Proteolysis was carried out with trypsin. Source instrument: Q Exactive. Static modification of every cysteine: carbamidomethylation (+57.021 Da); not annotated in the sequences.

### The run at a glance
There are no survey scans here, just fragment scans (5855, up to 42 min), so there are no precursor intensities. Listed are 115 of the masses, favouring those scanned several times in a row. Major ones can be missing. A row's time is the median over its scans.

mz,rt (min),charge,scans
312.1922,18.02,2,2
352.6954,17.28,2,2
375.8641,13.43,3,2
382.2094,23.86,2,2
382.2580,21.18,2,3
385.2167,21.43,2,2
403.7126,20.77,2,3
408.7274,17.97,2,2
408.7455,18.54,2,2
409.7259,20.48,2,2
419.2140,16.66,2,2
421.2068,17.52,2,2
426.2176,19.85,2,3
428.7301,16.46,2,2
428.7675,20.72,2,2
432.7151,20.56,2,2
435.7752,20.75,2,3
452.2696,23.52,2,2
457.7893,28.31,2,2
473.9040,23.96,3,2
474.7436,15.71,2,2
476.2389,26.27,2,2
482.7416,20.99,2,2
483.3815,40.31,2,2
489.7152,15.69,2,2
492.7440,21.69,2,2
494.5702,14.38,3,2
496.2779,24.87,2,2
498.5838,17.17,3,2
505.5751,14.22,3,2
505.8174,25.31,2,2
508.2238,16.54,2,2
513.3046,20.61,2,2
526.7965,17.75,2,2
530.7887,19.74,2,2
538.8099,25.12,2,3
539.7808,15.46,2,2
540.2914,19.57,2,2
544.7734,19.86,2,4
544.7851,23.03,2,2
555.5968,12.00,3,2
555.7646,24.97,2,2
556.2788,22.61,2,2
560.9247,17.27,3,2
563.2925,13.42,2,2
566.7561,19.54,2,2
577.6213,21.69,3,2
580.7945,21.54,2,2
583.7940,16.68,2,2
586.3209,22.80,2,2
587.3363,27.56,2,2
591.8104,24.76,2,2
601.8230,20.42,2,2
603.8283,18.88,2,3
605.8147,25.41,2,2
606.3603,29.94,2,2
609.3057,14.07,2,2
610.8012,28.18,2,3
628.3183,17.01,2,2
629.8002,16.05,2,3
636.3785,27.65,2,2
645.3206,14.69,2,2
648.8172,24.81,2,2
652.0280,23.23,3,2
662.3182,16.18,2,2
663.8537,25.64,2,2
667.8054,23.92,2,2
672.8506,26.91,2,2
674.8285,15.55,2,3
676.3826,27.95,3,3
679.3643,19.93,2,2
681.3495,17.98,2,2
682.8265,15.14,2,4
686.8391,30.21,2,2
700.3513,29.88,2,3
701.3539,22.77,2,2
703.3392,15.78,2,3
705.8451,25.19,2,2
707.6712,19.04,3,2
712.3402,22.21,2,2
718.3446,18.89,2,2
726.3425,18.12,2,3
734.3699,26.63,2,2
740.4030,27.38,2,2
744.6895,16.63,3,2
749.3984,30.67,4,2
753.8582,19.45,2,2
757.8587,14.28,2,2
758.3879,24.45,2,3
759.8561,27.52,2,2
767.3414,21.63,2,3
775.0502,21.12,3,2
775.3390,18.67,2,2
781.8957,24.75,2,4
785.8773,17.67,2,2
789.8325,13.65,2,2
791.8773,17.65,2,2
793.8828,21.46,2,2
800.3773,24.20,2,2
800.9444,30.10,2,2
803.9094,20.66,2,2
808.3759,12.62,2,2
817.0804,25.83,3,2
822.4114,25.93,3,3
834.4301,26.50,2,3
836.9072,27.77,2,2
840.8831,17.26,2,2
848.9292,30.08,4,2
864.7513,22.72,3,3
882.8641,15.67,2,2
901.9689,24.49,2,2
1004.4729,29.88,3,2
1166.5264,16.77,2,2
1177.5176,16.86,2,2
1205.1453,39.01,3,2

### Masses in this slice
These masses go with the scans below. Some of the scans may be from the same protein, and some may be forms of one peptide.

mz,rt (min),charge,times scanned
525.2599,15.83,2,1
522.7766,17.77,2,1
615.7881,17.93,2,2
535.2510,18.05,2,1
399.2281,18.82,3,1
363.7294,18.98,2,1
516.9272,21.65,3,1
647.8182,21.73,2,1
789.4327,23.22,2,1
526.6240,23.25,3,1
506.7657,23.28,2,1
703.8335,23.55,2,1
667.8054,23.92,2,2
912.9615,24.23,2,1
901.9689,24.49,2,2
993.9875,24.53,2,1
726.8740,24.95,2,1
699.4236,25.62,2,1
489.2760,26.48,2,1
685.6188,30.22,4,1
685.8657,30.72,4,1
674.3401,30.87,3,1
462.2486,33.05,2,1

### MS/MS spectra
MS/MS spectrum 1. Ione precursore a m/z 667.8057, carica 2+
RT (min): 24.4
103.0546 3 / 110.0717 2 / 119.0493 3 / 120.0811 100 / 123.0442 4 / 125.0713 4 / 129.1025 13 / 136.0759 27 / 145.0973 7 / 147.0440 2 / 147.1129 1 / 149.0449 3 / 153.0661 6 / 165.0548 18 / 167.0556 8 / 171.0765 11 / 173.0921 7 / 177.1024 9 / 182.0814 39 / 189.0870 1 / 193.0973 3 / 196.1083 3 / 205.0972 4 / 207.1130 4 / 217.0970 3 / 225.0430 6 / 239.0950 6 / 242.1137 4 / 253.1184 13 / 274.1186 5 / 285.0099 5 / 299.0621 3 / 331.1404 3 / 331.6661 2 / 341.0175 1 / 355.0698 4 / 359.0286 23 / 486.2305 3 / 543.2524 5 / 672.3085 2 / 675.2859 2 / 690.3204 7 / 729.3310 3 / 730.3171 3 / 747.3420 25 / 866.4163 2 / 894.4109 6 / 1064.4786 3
Fragment ions:
182.08	y1 +Y
253.12	y2 +A
486.23	b5
543.25	b6 +G
690.32	b7 +F
747.34	b8 +G
894.41	b9 +F
672.31	b7-18
729.33	b8-18
730.32	b8-17
1064.48	b11-18
866.42	a9
145.10	internal TA-28
171.08	internal ST-18
173.09	internal TA
177.10	internal GF-28
189.09	internal ST
205.10	internal GF
120.08	imm. F
136.08	imm. Y
ID: KANGDGFGFSTAY
Confidence in the match: 0.99
Other possibilities: nothing close

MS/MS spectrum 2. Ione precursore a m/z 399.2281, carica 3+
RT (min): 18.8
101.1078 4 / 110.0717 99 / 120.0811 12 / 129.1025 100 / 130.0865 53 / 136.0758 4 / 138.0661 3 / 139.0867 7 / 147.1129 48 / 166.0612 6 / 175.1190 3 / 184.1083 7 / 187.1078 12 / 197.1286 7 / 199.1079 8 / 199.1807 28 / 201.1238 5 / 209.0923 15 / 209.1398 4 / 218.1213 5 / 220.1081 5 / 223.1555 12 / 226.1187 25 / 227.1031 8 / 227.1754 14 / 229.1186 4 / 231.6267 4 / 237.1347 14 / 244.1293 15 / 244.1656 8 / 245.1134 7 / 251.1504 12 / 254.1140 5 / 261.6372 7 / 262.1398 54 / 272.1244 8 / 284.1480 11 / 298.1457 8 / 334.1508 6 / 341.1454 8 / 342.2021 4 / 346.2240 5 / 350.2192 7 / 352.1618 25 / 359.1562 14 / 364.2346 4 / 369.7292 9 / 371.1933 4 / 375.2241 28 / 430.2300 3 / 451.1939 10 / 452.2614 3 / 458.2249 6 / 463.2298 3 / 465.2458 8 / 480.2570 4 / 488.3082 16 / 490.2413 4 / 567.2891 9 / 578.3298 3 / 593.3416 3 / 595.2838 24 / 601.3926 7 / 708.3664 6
Fragment ions:
147.11	y1 +K
262.14	y2 +D
375.22	y3 +L
488.31	y4 +I
601.39	y5 +I
369.73	y6^2+ +H
244.13	b2 +DK
359.16	b3 +D
458.22	b4 +V
595.28	b5 +H
298.15	b5^2+
708.37	b6 +I
129.10	y1-18
130.09	y1-17
245.11	y2-17
226.12	b2-18
227.10	b2-17
341.15	b3-18
430.23	a4
567.29	a5
199.18	internal II-28
201.12	internal LD-28
209.14	internal VH-28
223.16	internal HI-28
227.18	internal II
229.12	internal LD
237.13	internal VH
251.15	internal HI
342.20	internal ILD
350.22	internal VHI
352.16	internal DVH
364.23	internal HII
465.25	internal DVHI
480.26	internal KDVH
101.11	imm. K
110.07	imm. H
ID: DKDVHIILDK
Confidence in the match: 0.99
Other possibilities: nothing close

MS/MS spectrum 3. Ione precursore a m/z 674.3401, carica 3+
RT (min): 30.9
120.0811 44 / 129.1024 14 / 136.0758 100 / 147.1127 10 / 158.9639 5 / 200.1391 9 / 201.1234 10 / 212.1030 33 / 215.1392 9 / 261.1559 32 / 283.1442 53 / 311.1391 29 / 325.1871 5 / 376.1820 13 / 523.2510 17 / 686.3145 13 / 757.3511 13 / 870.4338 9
Fragment ions:
147.11	y1 +K
261.16	y3 +GG
376.18	y4 +D
523.25	y5 +F
686.31	y6 +Y
757.35	y7 +A
870.43	y8 +I
311.14	b2 +YF
129.10	y1-18
283.14	a2
201.12	internal VT
212.10	internal PN
215.14	internal TI
325.19	internal PNI
120.08	imm. F
136.08	imm. Y
ID: YFVTPNINTTIAYFDGGK
Confidence in the match: 0.90
Other possibilities: nothing close

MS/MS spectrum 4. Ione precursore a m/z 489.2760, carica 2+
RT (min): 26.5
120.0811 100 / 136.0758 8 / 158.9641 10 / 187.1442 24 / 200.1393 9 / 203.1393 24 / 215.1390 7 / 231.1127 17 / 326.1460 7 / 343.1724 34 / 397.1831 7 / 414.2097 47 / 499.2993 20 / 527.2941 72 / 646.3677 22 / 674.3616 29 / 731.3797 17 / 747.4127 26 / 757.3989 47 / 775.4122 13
Fragment ions:
203.14	y2 +LA
343.17	b3 +RAD
414.21	b4 +A
527.29	b5 +I
674.36	b6 +F
775.41	b7 +T
326.15	b3-17
397.18	b4-17
757.40	b7-18
499.30	a5
646.37	a6
747.41	a7
187.14	internal TL-28
215.14	internal TL
120.08	imm. F
ID: RADAIFTLA
Confidence in the match: 0.99
Other possibilities: nothing close

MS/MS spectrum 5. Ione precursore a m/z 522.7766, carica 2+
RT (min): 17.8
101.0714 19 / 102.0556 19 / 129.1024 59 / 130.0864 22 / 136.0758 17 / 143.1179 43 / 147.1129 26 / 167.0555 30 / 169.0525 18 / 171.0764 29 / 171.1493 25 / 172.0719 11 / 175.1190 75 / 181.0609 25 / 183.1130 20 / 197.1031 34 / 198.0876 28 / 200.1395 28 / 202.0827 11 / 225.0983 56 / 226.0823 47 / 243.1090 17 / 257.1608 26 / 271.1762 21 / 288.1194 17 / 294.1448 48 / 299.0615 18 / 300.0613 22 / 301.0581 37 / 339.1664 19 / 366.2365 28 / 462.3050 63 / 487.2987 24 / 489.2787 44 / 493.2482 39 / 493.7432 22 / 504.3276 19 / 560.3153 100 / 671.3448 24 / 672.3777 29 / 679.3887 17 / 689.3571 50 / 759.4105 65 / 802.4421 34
Fragment ions:
175.12	y1 +R
489.28	y4 +SNI
560.32	y5 +A
689.36	y6 +E
802.44	y7 +L
243.11	b2 +QN
271.18	y2-17
671.34	y6-18
225.10	b2-18
226.08	b2-17
339.17	b3-17
101.07	a1
288.12	internal EAS
102.06	imm. E
ID: QNLEASNIR
Confidence in the match: 0.99
Other possibilities: nothing close

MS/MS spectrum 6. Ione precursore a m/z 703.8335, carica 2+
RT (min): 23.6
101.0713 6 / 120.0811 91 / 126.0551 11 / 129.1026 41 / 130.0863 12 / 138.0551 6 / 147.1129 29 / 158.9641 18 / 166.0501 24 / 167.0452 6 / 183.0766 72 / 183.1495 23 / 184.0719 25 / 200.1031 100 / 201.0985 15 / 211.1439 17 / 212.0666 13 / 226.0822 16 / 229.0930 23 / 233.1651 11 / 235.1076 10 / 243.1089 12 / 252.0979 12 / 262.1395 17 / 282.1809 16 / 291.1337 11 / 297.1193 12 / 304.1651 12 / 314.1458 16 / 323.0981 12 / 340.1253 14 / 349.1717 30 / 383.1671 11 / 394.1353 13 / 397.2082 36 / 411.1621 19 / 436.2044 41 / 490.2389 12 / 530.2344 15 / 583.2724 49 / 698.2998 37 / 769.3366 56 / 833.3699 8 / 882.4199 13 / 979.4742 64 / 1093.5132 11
Fragment ions:
147.11	y1 +K
262.14	y2 +D
349.17	y3 +S
436.20	y4 +S
583.27	y5 +F
698.30	y6 +D
769.34	y7 +A
882.42	y8 +L
979.47	y9 +P
490.24	y9^2+
1093.51	y10 +N
200.10	b2 +AQ
314.15	b3 +N
129.10	y1-18
130.09	y1-17
183.08	b2-17
297.12	b3-17
411.16	b4-17
183.15	internal PL-28
201.10	internal NN-28
211.14	internal PL
229.09	internal NN
235.11	internal FS
243.11	internal QN
282.18	internal PLA
397.21	internal PLAD
101.07	imm. Q
120.08	imm. F
ID: AQNNPLADFSSDK
Confidence in the match: 0.99
Other possibilities: nothing close

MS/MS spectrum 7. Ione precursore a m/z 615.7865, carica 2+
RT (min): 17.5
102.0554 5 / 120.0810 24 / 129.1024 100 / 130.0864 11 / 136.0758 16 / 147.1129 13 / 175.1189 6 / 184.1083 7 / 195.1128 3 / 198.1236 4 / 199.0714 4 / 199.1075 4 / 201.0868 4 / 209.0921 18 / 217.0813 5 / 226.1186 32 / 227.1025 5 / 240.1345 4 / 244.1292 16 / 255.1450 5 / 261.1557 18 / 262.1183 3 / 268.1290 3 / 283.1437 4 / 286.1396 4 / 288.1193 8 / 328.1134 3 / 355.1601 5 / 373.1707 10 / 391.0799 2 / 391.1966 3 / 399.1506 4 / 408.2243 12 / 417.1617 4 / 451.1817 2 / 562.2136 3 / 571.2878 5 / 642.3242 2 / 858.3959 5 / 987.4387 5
Fragment ions:
147.11	y1 +K
261.16	y2 +N
408.22	y3 +F
571.29	y4 +Y
642.32	y5 +A
858.40	y7 +SE
987.44	y8 +E
244.13	b2 +DK
373.17	b3 +E
129.10	y1-18
130.09	y1-17
391.20	y3-17
226.12	b2-18
227.10	b2-17
355.16	b3-18
199.07	internal ES-18
201.09	internal EA
217.08	internal ES
262.12	internal FN
288.12	internal SEA
417.16	internal ESEA
451.18	internal SEAY
102.06	imm. E
120.08	imm. F
136.08	imm. Y
ID: DKESEAYFNK
Confidence in the match: 0.99
Other possibilities: nothing close

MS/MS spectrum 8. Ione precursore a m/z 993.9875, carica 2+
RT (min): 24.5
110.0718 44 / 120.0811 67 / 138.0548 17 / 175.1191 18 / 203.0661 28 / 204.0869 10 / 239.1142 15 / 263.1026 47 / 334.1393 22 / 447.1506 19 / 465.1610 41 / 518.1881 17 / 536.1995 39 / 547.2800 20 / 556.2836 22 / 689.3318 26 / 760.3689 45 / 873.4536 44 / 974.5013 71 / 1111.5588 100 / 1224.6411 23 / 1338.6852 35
Fragment ions:
175.12	y1 +R
689.33	y7
760.37	y8 +A
873.45	y9 +L
974.50	y10 +T
1111.56	y11 +H
556.28	y11^2+
1224.64	y12 +I
1338.69	y13 +N
203.07	b2 +SD
465.16	b4 +FD
536.20	b5 +A
547.28	y11-18^2+
447.15	b4-18
518.19	b5-18
239.11	internal HT
263.10	internal DF
334.14	internal FDA
110.07	imm. H
120.08	imm. F
ID: SDFDALNIHTLANGGTQGR
Confidence in the match: 0.99
Other possibilities: nothing close

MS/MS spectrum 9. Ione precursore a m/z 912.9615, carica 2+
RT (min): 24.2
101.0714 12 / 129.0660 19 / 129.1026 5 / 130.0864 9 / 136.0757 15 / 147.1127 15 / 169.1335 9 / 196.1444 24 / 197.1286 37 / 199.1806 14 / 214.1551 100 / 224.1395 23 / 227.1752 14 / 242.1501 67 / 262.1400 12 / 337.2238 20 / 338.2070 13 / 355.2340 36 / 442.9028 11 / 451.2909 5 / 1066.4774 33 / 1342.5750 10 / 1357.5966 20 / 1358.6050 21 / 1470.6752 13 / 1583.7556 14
Fragment ions:
147.11	y1 +K
262.14	y2 +D
1066.48	y9
1357.60	y11 +YQ
1470.68	y12 +I
1583.76	y13 +I
242.15	b2 +QI
355.23	b3 +I
129.10	y1-18
130.09	y1-17
224.14	b2-18
337.22	b3-18
338.21	b3-17
451.29	b4-17
101.07	a1
214.16	a2
199.18	internal II-28
227.18	internal II
136.08	imm. Y
1358.61	y11 isotope
ID: QIIIYQPENLNSQDK with a sodium ion in place of a proton (+21.982 Da) (unlocalised)
Confidence in the match: 0.40
Other possibilities: nothing close

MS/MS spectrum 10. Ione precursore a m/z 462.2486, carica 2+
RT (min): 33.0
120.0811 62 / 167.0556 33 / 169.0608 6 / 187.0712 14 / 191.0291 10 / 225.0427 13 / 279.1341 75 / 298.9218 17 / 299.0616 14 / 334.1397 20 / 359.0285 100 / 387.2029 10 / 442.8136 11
Fragment ions:
279.13	y2 +PY
187.07	b2 +EG
334.14	b3 +F
169.06	b2-18
120.08	imm. F
ID: EGFVVLPY
Confidence in the match: 0.60
Other possibilities: nothing close

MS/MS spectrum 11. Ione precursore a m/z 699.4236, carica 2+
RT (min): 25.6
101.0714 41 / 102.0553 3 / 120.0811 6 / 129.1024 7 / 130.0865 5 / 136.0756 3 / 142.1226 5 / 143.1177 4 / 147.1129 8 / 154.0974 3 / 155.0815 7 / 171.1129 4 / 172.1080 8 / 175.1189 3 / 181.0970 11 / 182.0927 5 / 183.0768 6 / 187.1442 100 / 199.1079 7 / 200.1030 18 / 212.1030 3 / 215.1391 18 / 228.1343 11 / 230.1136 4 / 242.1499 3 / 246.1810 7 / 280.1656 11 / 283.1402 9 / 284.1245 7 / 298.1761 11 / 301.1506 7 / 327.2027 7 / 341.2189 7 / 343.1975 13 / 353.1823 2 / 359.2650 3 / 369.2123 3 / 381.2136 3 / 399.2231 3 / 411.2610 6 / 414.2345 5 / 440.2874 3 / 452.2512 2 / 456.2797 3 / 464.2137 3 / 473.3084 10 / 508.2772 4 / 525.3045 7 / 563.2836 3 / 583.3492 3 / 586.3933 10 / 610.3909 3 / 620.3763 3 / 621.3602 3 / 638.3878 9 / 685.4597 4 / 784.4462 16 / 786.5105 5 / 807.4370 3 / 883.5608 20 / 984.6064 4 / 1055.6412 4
Fragment ions:
147.11	y1 +K
246.18	y2 +V
359.27	y3 +L
473.31	y4 +N
586.39	y5 +I
685.46	y6 +V
786.51	y7 +T
883.56	y8 +P
984.61	y9 +T
1055.64	y10 +A
215.14	b2 +TI
343.20	b3 +Q
414.23	b4 +A
129.10	y1-18
130.09	y1-17
456.28	y4-17
583.35	y11-18^2+
187.14	a2
171.11	internal TP-28
172.11	internal QA-28
181.10	internal TP-18
199.11	internal TP
200.10	internal QA
228.13	internal IN
242.15	internal IQ
280.17	internal PTV-18
283.14	internal QAT-18
298.18	internal PTV
301.15	internal QAT
327.20	internal VIN
341.22	internal INL
399.22	internal TPTV
411.26	internal PTVI
440.29	internal VINL
525.30	internal PTVIN
638.39	internal PTVINL
101.07	imm. Q
ID: TIQATPTVINLVK
Confidence in the match: 0.99
Other possibilities: nothing close

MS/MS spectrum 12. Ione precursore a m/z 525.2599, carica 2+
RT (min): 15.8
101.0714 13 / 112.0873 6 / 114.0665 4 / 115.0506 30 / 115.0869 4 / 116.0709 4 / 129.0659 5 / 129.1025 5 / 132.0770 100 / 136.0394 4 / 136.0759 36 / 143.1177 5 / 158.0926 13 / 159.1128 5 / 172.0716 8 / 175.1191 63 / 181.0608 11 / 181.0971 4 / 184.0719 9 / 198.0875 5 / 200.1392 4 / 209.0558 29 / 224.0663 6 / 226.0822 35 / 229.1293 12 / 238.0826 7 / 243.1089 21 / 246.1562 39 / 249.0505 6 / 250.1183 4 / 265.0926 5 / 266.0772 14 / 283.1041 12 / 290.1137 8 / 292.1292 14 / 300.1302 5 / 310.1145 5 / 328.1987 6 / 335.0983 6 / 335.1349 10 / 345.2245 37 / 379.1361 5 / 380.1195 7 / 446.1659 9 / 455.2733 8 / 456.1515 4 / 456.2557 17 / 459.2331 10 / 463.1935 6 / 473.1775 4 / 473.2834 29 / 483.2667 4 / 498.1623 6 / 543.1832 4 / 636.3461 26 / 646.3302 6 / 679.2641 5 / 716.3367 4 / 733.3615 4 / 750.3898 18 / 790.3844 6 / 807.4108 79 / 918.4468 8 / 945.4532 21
Fragment ions:
175.12	y1 +R
246.16	y2 +A
345.22	y3 +V
473.28	y4 +Q
636.35	y5 +Y
750.39	y6 +N
807.41	y7 +G
243.11	b2 +NQ
300.13	b3 +G
158.09	y1-17
229.13	y2-17
328.20	y3-17
455.27	y4-18
456.26	y4-17
733.36	y6-17
790.38	y7-17
918.45	y8-17
226.08	b2-17
283.10	b3-17
172.07	internal GN
292.13	internal YQ
335.13	internal GNY
463.19	internal QGNY
101.07	imm. Q
112.09	imm. R-17
136.08	imm. Y
ID: NQGNYQVAR
Confidence in the match: 0.99
Other possibilities: nothing close

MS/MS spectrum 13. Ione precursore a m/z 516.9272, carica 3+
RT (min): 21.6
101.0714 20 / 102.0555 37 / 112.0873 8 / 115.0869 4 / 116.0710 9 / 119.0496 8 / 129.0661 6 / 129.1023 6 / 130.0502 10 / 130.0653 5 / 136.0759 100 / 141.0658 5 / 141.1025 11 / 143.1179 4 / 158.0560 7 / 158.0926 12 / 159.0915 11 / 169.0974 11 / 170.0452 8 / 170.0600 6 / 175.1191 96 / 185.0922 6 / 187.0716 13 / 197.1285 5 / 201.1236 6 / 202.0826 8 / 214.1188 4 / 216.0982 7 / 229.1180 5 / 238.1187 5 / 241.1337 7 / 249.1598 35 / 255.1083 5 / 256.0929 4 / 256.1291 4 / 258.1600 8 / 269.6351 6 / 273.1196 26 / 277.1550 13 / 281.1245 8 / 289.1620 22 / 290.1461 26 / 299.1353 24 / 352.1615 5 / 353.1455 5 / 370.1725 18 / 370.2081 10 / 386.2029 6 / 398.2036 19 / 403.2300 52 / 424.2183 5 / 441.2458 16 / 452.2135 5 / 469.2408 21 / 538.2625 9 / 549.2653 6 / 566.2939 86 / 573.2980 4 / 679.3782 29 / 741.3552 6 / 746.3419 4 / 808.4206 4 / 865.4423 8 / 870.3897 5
Fragment ions:
175.12	y1 +R
290.15	y2 +D
403.23	y3 +I
566.29	y4 +Y
679.38	y5 +I
808.42	y6 +E
865.44	y7 +G
169.10	b2 +AP
256.13	b3 +S
370.17	b4 +N
469.24	b5 +V
741.36	b8 +SQG
870.39	b9 +E
158.09	y1-17
273.12	y2-17
386.20	y3-17
549.27	y4-17
424.22	y7-18^2+
238.12	b3-18
352.16	b4-18
353.15	b4-17
452.21	b5-17
538.26	b6-18
141.10	a2
441.25	a5
185.09	internal PS
187.07	internal GE
201.12	internal ID-28
202.08	internal SN
214.12	internal NV
216.10	internal SQ
229.12	internal ID
249.16	internal IY-28
277.16	internal IY
281.12	internal PSN-18
299.14	internal PSN
398.20	internal PSNV
101.07	imm. Q
102.06	imm. E
112.09	imm. R-17
136.08	imm. Y
ID: APSNVSQGEIYIDR
Confidence in the match: 0.99
Other possibilities: nothing close

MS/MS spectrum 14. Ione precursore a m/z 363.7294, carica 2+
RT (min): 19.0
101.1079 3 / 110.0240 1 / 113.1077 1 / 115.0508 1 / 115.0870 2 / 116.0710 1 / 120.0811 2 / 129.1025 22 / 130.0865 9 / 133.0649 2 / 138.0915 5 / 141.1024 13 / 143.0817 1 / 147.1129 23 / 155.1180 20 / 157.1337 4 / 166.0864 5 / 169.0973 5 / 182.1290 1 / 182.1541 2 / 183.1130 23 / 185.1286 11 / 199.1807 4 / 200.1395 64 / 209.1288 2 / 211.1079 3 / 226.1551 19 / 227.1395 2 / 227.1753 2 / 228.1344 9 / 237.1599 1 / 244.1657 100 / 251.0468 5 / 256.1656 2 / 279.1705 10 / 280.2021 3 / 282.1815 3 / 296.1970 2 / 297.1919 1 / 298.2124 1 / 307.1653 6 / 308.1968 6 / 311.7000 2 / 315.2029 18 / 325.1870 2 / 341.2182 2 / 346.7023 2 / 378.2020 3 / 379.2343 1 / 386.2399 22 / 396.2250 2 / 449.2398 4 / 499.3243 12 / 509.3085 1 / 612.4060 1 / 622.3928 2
Fragment ions:
147.11	y1 +K
244.17	y2 +P
315.20	y3 +A
386.24	y4 +A
499.32	y5 +I
612.41	y6 +L
228.13	b2 +NL
341.22	b3 +I
129.10	y1-18
130.09	y1-17
226.16	y2-18
227.14	y2-17
297.19	y3-18
211.11	b2-17
200.14	a2
115.09	internal AA-28
141.10	internal AP-28
143.08	internal AA
157.13	internal IA-28
169.10	internal AP
185.13	internal IA
199.18	internal LI-28
227.18	internal LI
256.17	internal IAA
298.21	internal LIA
101.11	imm. K
ID: NLIAAPK
Confidence in the match: 0.99
Other possibilities: nothing close

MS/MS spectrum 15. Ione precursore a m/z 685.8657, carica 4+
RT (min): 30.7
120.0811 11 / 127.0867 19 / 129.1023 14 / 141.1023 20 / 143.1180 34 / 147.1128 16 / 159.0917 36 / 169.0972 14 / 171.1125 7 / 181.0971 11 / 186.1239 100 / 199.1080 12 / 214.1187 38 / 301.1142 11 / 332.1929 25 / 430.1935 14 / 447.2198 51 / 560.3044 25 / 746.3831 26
Fragment ions:
147.11	y1 +K
332.19	y3 +GQ
447.22	y4 +N(+0.98)
560.30	y5 +I
746.38	y6 +W
214.12	b2 +NV
129.10	y1-18
430.19	y4-17
186.12	a2
171.11	internal TP-28
181.10	internal TP-18
199.11	internal TP
301.11	internal N(+0.98)GQ
120.08	imm. F
159.09	imm. W
ID: NVETTLFQHAITPTLNTLWIN(+0.98)GQK
Confidence in the match: 0.85
Other possibilities: nothing close

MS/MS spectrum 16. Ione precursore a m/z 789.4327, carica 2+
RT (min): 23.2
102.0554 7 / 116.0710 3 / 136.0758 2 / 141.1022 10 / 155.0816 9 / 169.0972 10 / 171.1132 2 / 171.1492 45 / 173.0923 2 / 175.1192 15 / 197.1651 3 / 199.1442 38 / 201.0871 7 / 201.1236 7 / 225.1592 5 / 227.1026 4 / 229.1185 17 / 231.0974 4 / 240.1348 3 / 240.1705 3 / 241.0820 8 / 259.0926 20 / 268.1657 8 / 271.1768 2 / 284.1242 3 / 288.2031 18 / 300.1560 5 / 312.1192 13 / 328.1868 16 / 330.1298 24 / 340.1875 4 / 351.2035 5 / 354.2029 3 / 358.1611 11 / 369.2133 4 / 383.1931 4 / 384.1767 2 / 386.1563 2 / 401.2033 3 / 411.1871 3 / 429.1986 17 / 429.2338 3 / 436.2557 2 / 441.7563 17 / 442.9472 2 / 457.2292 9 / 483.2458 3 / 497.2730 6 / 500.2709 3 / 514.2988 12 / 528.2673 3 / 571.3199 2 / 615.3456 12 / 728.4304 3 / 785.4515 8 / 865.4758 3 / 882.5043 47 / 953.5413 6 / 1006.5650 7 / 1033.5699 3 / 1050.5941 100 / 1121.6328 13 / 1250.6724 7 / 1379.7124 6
Fragment ions:
175.12	y1 +R
288.20	y2 +I
514.30	y4 +PE
615.35	y5 +T
728.43	y6 +I
785.45	y7 +G
882.50	y8 +P
441.76	y8^2+
953.54	y9 +A
1050.59	y10 +P
1121.63	y11 +A
1250.67	y12 +E
1379.71	y13 +E
199.14	b2 +VV
328.19	b3 +E
457.23	b4 +E
528.27	b5 +A
271.18	y2-17
497.27	y4-17
865.48	y8-17
1033.57	y10-17
171.15	a2
429.23	a4
500.27	a5
141.10	internal AP-28
155.08	internal PG
169.10	internal AP
171.11	internal GI
173.09	internal EA-28
201.09	internal EA
201.12	internal VE-28
227.10	internal PE
229.12	internal VE
231.10	internal EE-28
240.13	internal APA
241.08	internal EE-18
259.09	internal EE
268.17	internal PGI
312.12	internal EEA-18
330.13	internal EEA
340.19	internal PEI
358.16	internal VEE
369.21	internal PGIT
429.20	internal VEEA
436.26	internal PAPGI
102.06	imm. E
ID: VVEEAPAPGITPEIR
Confidence in the match: 0.99
Other possibilities: nothing close

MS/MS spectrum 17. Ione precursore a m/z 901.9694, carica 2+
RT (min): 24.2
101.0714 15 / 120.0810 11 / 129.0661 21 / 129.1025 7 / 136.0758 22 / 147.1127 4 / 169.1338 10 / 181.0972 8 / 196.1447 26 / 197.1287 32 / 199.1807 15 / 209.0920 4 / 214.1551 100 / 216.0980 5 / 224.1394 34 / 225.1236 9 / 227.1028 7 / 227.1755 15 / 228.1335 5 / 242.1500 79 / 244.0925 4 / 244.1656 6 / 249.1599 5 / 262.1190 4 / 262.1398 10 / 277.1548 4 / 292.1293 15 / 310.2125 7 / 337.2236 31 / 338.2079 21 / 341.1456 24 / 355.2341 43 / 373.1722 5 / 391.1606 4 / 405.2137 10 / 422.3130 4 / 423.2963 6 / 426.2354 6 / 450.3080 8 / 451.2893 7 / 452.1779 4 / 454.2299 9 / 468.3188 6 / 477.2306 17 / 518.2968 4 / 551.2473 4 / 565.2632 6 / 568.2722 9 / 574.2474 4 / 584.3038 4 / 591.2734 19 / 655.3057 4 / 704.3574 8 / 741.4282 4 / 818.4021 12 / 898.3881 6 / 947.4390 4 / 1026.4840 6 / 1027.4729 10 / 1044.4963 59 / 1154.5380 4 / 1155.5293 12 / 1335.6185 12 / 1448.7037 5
Fragment ions:
147.11	y1 +K
262.14	y2 +D
477.23	y4 +SQ
591.27	y5 +N
704.36	y6 +L
818.40	y7 +N
947.44	y8 +E
1044.50	y9 +P
1335.62	y11 +YQ
1448.70	y12 +I
242.15	b2 +QI
355.23	b3 +I
468.32	b4 +I
129.10	y1-18
373.17	y3-17
574.25	y5-17
1026.48	y9-18
1027.47	y9-17
1154.54	y10-18
1155.53	y10-17
224.14	b2-18
225.12	b2-17
337.22	b3-18
338.21	b3-17
450.31	b4-18
451.29	b4-17
741.43	b6-18
101.07	a1
214.16	a2
199.18	internal II-28
209.09	internal PE-18
216.10	internal SQ
227.10	internal PE
227.18	internal II
228.13	internal NL
244.09	internal EN
249.16	internal IY-28
277.15	internal IY
292.13	internal YQ
341.15	internal PEN
405.21	internal IYQ
454.23	internal PENL
518.30	internal IIYQ
568.27	internal PENLN
655.31	internal PENLNS
136.08	imm. Y
ID: QIIIYQPENLNSQDK
Confidence in the match: 0.99
Other possibilities: nothing close

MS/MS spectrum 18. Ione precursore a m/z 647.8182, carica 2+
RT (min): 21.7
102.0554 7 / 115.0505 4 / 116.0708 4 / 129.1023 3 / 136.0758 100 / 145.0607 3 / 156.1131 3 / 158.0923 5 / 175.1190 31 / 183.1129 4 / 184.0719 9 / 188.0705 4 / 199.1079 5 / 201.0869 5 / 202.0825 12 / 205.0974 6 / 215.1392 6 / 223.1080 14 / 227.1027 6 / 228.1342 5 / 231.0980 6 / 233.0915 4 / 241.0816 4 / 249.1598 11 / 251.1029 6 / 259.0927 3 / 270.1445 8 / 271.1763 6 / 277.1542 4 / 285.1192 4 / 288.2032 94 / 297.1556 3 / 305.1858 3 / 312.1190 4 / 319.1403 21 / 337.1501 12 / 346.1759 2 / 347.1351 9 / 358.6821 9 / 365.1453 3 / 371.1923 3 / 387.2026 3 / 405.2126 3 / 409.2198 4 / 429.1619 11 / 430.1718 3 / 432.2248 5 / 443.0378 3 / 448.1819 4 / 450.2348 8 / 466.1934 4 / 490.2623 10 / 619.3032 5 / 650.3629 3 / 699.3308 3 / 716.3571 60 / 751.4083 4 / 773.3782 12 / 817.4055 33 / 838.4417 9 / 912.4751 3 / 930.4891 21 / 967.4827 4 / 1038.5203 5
Fragment ions:
175.12	y1 +R
288.20	y2 +I
490.26	y4 +SD
619.30	y5 +E
716.36	y6 +P
358.68	y6^2+
817.41	y7 +T
930.49	y8 +L
115.05	b2 +GG
202.08	b3 +S
365.15	b4 +Y
158.09	y1-17
271.18	y2-17
699.33	y6-17
912.48	y8-18
184.07	b3-18
347.14	b4-18
337.15	a4
145.06	internal GS
199.11	internal TP
215.14	internal LT
223.11	internal SY-28
227.10	internal PE
233.09	internal SY-18
249.16	internal YL-28
251.10	internal SY
277.15	internal YL
429.16	internal PESD
102.06	imm. E
136.08	imm. Y
ID: GGSYLTPESDIR
Confidence in the match: 0.99
Other possibilities: nothing close
Probable co-eluting peptide: EEAESTLQSFR (2+), giving b2 259.09, y3 409.22, y5 650.36, y6 751.41, y7 838.44, y8 967.48, y9 1038.52

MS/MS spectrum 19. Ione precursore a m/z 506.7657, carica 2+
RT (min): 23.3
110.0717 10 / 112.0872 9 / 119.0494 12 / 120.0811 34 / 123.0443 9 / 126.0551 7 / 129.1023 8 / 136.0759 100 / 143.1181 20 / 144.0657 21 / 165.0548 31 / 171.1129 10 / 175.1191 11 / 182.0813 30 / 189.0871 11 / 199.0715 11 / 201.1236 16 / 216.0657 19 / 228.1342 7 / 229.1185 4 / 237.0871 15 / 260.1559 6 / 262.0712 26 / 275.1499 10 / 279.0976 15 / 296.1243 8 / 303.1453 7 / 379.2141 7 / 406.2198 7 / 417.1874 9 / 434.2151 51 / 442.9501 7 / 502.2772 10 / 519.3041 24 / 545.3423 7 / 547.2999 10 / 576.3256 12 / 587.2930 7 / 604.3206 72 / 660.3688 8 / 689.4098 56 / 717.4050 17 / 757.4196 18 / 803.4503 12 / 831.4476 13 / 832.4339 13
Fragment ions:
182.08	y1 +Y
296.12	y2 +N
434.22	b3 +RYN
547.30	b4 +I
604.32	b5 +G
717.41	b6 +L
831.45	b7 +N
279.10	y2-17
303.15	b2-17
417.19	b3-17
587.29	b5-17
406.22	a3
519.30	a4
576.33	a5
689.41	a6
803.45	a7
143.12	internal IG-28
171.11	internal IG
228.13	internal NI
112.09	imm. R-17
136.08	imm. Y
ID: RYNIGLNY
Confidence in the match: 0.99
Other possibilities: nothing close

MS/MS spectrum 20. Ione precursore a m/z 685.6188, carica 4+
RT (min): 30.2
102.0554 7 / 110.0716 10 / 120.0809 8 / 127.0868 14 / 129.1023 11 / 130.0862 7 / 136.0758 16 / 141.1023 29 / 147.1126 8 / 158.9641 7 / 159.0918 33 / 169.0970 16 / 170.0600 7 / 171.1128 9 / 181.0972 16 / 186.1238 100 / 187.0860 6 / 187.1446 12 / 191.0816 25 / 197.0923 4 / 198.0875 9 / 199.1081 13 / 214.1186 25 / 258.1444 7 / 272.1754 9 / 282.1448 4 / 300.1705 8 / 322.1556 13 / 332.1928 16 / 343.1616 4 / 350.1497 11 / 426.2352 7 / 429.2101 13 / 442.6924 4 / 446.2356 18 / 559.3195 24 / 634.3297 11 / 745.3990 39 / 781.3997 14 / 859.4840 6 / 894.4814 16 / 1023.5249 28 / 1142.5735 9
Against scan 15, the neutral mass is about 0.99 Da lighter. Recurring here: that scan's b2, y1 and y3. Shifted by that mass: that scan's y4 to 446.24, y5 to 559.32, y6 to 745.40.
Fragment ions:
147.11	y1 +K
332.19	y3 +GQ
446.24	y4 +N
559.32	y5 +I
745.40	y6 +W
214.12	b2 +NV
343.16	b3 +E
129.10	y1-18
130.09	y1-17
258.14	y2-17
429.21	y4-17
197.09	b2-17
186.12	a2
171.11	internal TP-28
181.10	internal TP-18
199.11	internal TP
272.18	internal LW-28
300.17	internal LW
426.24	internal PTLN
102.06	imm. E
110.07	imm. H
120.08	imm. F
159.09	imm. W
ID: NVETTLFQHAITPTLNTLWINGQK
Confidence in the match: 0.90
Other possibilities: nothing close

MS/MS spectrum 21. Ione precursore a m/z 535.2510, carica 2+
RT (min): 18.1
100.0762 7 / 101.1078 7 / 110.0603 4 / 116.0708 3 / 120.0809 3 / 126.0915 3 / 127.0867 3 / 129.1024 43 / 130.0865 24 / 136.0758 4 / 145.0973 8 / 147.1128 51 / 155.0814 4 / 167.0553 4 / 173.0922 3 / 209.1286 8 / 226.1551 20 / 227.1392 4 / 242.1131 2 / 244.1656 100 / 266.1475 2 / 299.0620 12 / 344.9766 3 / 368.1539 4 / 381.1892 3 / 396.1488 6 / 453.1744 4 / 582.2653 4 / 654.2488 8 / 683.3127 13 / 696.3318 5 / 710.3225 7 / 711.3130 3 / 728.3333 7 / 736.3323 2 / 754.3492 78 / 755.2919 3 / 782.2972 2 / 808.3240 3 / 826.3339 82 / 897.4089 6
Fragment ions:
147.11	y1 +K
244.17	y2 +P
696.33	y6
897.41	y8 +SN
173.09	b2 +AT
826.33	b8
129.10	y1-18
130.09	y1-17
226.16	y2-18
227.14	y2-17
155.08	b2-18
242.11	b3-18
808.32	b8-18
145.10	a2
453.17	internal PAFD(+21.98)
101.11	imm. K
120.08	imm. F
ID: ATSNPAFDPK, carrying a sodium ion in place of a proton (+21.982 Da) at an undetermined site
Confidence in the match: 0.40
Other possibilities: nothing close

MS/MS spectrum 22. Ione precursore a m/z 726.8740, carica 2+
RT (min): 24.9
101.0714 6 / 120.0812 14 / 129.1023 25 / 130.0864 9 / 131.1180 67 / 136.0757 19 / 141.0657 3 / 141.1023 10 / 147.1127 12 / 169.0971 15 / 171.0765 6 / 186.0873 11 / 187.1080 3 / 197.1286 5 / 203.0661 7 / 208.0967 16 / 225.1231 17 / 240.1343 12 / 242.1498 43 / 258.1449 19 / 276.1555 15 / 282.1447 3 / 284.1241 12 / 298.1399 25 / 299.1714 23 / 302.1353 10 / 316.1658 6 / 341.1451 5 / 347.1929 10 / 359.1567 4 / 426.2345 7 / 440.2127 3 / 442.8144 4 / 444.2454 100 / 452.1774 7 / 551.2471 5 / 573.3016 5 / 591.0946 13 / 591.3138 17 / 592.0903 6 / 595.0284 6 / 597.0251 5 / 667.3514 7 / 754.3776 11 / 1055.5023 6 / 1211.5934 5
Fragment ions:
147.11	y1 +K
276.16	y2 +E
347.19	y3 +A
444.25	y4 +P
591.31	y5 +F
754.38	y6 +Y
1055.50	y9 +DSV
1211.59	y11 +GV
242.15	b2 +LQ
299.17	b3 +G
129.10	y1-18
130.09	y1-17
258.14	y2-18
426.23	y4-18
573.30	y5-18
225.12	b2-17
282.14	b3-17
141.10	internal PA-28
169.10	internal PA
186.09	internal QG
187.11	internal SV
203.07	internal DS
284.12	internal VDS-18
298.14	internal PAE
302.14	internal VDS
316.17	internal FPA
359.16	internal GVDS
101.07	imm. Q
120.08	imm. F
136.08	imm. Y
ID: LQGVDSVYFPAEK
Confidence in the match: 0.99
Other possibilities: nothing close

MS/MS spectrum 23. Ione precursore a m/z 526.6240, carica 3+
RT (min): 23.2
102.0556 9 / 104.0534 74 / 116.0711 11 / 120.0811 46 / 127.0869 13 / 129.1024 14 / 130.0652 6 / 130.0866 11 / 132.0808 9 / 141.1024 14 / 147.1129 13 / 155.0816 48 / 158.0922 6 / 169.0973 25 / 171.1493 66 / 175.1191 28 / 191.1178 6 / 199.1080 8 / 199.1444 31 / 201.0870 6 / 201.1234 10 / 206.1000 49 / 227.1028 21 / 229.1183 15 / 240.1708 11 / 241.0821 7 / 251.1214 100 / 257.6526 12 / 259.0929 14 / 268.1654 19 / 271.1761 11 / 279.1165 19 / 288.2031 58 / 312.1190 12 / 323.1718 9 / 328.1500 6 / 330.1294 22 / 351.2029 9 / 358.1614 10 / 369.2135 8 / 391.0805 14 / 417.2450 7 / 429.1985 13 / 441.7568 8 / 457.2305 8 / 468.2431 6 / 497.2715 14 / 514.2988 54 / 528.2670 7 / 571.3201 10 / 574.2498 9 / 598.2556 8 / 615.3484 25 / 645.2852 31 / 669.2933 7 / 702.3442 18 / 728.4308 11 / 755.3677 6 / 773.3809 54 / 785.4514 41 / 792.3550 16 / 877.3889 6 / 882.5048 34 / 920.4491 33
Same neutral mass as scan 16, in a different charge state and at about the same time. Shared peaks include that scan's y1, y2, y4, y5, y6, y7, y8 and y8^2+.
Fragment ions:
175.12	y1 +R
288.20	y2 +I
417.25	y3 +E
514.30	y4 +P
257.65	y4^2+
615.35	y5 +T
728.43	y6 +I
785.45	y7 +G
882.50	y8 +P
441.76	y8^2+
199.14	b2 +VV
457.23	b4 +EE
528.27	b5 +A
158.09	y1-17
271.18	y2-17
497.27	y4-17
171.15	a2
268.17	internal PGI
312.12	internal EEA-18
323.17	internal PAPG
328.15	internal TPE
330.13	internal EEA
358.16	internal VEE
369.21	internal PGIT
429.20	internal VEEA
102.06	imm. E
ID: VVEEAPAPGITPEIR
Confidence in the match: 0.99
Other possibilities: nothing close

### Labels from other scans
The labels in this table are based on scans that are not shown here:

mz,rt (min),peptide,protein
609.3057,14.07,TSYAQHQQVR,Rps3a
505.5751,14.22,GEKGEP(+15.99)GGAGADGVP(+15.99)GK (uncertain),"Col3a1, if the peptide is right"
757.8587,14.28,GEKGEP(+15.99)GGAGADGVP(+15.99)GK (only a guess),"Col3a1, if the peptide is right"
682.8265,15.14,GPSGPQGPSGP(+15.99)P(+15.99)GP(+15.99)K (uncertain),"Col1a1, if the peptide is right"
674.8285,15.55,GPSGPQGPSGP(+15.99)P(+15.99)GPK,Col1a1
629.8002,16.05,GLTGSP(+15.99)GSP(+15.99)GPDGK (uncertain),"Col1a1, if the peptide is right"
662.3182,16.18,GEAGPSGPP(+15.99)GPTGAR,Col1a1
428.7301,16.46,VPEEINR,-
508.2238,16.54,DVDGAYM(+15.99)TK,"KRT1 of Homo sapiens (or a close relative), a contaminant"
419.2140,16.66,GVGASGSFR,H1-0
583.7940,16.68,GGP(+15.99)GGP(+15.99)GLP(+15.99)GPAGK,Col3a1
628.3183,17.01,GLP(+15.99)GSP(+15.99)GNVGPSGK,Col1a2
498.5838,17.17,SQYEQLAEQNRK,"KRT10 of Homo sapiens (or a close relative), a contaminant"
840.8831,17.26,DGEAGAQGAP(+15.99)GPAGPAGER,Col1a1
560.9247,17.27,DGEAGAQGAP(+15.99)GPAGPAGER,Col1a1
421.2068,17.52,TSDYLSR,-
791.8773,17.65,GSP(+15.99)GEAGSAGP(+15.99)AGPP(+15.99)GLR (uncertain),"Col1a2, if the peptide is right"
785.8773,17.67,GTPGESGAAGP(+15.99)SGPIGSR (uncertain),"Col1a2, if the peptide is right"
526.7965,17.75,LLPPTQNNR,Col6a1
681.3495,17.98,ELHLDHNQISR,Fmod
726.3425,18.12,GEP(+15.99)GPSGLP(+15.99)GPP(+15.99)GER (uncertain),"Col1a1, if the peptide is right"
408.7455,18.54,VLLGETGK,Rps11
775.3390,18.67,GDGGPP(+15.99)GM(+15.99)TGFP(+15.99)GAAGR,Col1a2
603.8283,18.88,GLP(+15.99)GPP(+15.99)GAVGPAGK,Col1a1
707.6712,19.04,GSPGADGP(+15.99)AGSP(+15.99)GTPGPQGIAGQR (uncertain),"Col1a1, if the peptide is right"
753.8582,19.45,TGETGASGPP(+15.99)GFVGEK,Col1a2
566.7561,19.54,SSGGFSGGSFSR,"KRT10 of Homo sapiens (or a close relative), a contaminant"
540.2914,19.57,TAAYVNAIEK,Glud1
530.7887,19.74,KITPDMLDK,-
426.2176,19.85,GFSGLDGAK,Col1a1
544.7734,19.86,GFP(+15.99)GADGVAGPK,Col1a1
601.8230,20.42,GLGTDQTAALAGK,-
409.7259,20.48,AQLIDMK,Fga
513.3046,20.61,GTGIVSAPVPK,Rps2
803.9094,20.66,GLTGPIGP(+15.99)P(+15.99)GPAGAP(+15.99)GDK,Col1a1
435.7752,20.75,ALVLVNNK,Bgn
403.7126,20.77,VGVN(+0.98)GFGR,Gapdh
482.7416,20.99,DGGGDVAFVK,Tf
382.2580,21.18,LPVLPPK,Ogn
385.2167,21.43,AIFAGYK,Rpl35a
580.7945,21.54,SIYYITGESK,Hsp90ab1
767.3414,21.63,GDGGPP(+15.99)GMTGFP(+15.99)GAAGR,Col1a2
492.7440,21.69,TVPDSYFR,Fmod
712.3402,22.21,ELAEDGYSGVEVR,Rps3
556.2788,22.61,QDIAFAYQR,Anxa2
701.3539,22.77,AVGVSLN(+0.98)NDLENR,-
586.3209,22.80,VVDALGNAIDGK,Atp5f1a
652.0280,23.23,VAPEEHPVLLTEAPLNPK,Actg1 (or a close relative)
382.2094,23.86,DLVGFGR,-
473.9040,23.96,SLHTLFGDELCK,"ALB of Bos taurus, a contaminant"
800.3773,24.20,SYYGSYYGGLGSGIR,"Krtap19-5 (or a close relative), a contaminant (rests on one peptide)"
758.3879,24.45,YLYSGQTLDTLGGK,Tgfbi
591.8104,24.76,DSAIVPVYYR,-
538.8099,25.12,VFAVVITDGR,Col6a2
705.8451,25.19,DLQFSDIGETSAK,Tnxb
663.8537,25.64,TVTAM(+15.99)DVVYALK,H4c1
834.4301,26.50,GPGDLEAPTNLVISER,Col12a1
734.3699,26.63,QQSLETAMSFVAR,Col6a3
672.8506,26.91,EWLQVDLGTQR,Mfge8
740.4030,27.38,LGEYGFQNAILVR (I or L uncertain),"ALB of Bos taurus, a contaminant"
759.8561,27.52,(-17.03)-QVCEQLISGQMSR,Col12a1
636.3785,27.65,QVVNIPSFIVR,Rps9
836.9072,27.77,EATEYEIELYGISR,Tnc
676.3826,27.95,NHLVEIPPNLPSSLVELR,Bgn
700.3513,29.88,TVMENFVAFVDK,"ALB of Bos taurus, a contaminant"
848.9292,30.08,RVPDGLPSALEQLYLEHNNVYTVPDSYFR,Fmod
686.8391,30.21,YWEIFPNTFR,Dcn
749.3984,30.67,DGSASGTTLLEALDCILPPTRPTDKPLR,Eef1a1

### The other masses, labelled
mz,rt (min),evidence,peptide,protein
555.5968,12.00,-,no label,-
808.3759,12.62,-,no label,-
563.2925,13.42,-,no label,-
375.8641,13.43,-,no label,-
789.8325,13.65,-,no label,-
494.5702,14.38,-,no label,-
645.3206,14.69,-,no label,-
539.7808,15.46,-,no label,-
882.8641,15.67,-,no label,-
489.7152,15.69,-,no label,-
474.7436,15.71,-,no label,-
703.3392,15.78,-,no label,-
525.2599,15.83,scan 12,NQGNYQVAR,-
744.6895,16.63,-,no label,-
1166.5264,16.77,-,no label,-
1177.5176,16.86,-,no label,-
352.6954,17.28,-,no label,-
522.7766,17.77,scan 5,QNLEASNIR,-
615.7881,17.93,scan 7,DKESEAYFNK,-
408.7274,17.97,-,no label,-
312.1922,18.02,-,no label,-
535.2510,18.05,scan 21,ATSNPAFDPK with a sodium ion in place of a proton (+21.982 Da) (unlocalised) (only a guess),-
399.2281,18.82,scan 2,DKDVHIILDK,-
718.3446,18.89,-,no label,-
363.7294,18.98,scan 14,NLIAAPK,-
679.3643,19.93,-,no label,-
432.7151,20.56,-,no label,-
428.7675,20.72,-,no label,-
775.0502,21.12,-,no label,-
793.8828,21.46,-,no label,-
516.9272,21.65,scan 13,APSNVSQGEIYIDR,-
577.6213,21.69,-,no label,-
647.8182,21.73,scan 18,GGSYLTPESDIR,-
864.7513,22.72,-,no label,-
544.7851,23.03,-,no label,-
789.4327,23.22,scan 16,VVEEAPAPGITPEIR,-
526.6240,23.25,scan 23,VVEEAPAPGITPEIR,-
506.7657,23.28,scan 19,RYNIGLNY,-
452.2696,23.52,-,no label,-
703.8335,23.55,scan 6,AQNNPLADFSSDK,-
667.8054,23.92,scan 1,KANGDGFGFSTAY,-
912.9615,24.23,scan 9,"QIIIYQPENLNSQDK, carrying a sodium ion in place of a proton (+21.982 Da) at an undetermined site (only a guess)",-
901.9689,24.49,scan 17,QIIIYQPENLNSQDK,-
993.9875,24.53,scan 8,SDFDALNIHTLANGGTQGR,-
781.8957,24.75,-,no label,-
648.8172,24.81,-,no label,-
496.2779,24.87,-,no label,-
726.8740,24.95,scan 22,LQGVDSVYFPAEK,-
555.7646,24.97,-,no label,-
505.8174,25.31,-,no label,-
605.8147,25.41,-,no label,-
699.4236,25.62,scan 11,TIQATPTVINLVK,-
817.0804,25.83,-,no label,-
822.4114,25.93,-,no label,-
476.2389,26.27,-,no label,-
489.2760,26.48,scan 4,RADAIFTLA,-
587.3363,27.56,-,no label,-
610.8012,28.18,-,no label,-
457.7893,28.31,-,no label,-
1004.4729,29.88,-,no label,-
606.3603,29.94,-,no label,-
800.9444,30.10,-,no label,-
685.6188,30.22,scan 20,NVETTLFQHAITPTLNTLWINGQK,-
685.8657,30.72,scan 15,NVETTLFQHAITPTLNTLWIN(+0.98)GQK,-
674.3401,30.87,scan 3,YFVTPNINTTIAYFDGGK,-
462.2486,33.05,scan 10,EGFVVLPY (uncertain),-
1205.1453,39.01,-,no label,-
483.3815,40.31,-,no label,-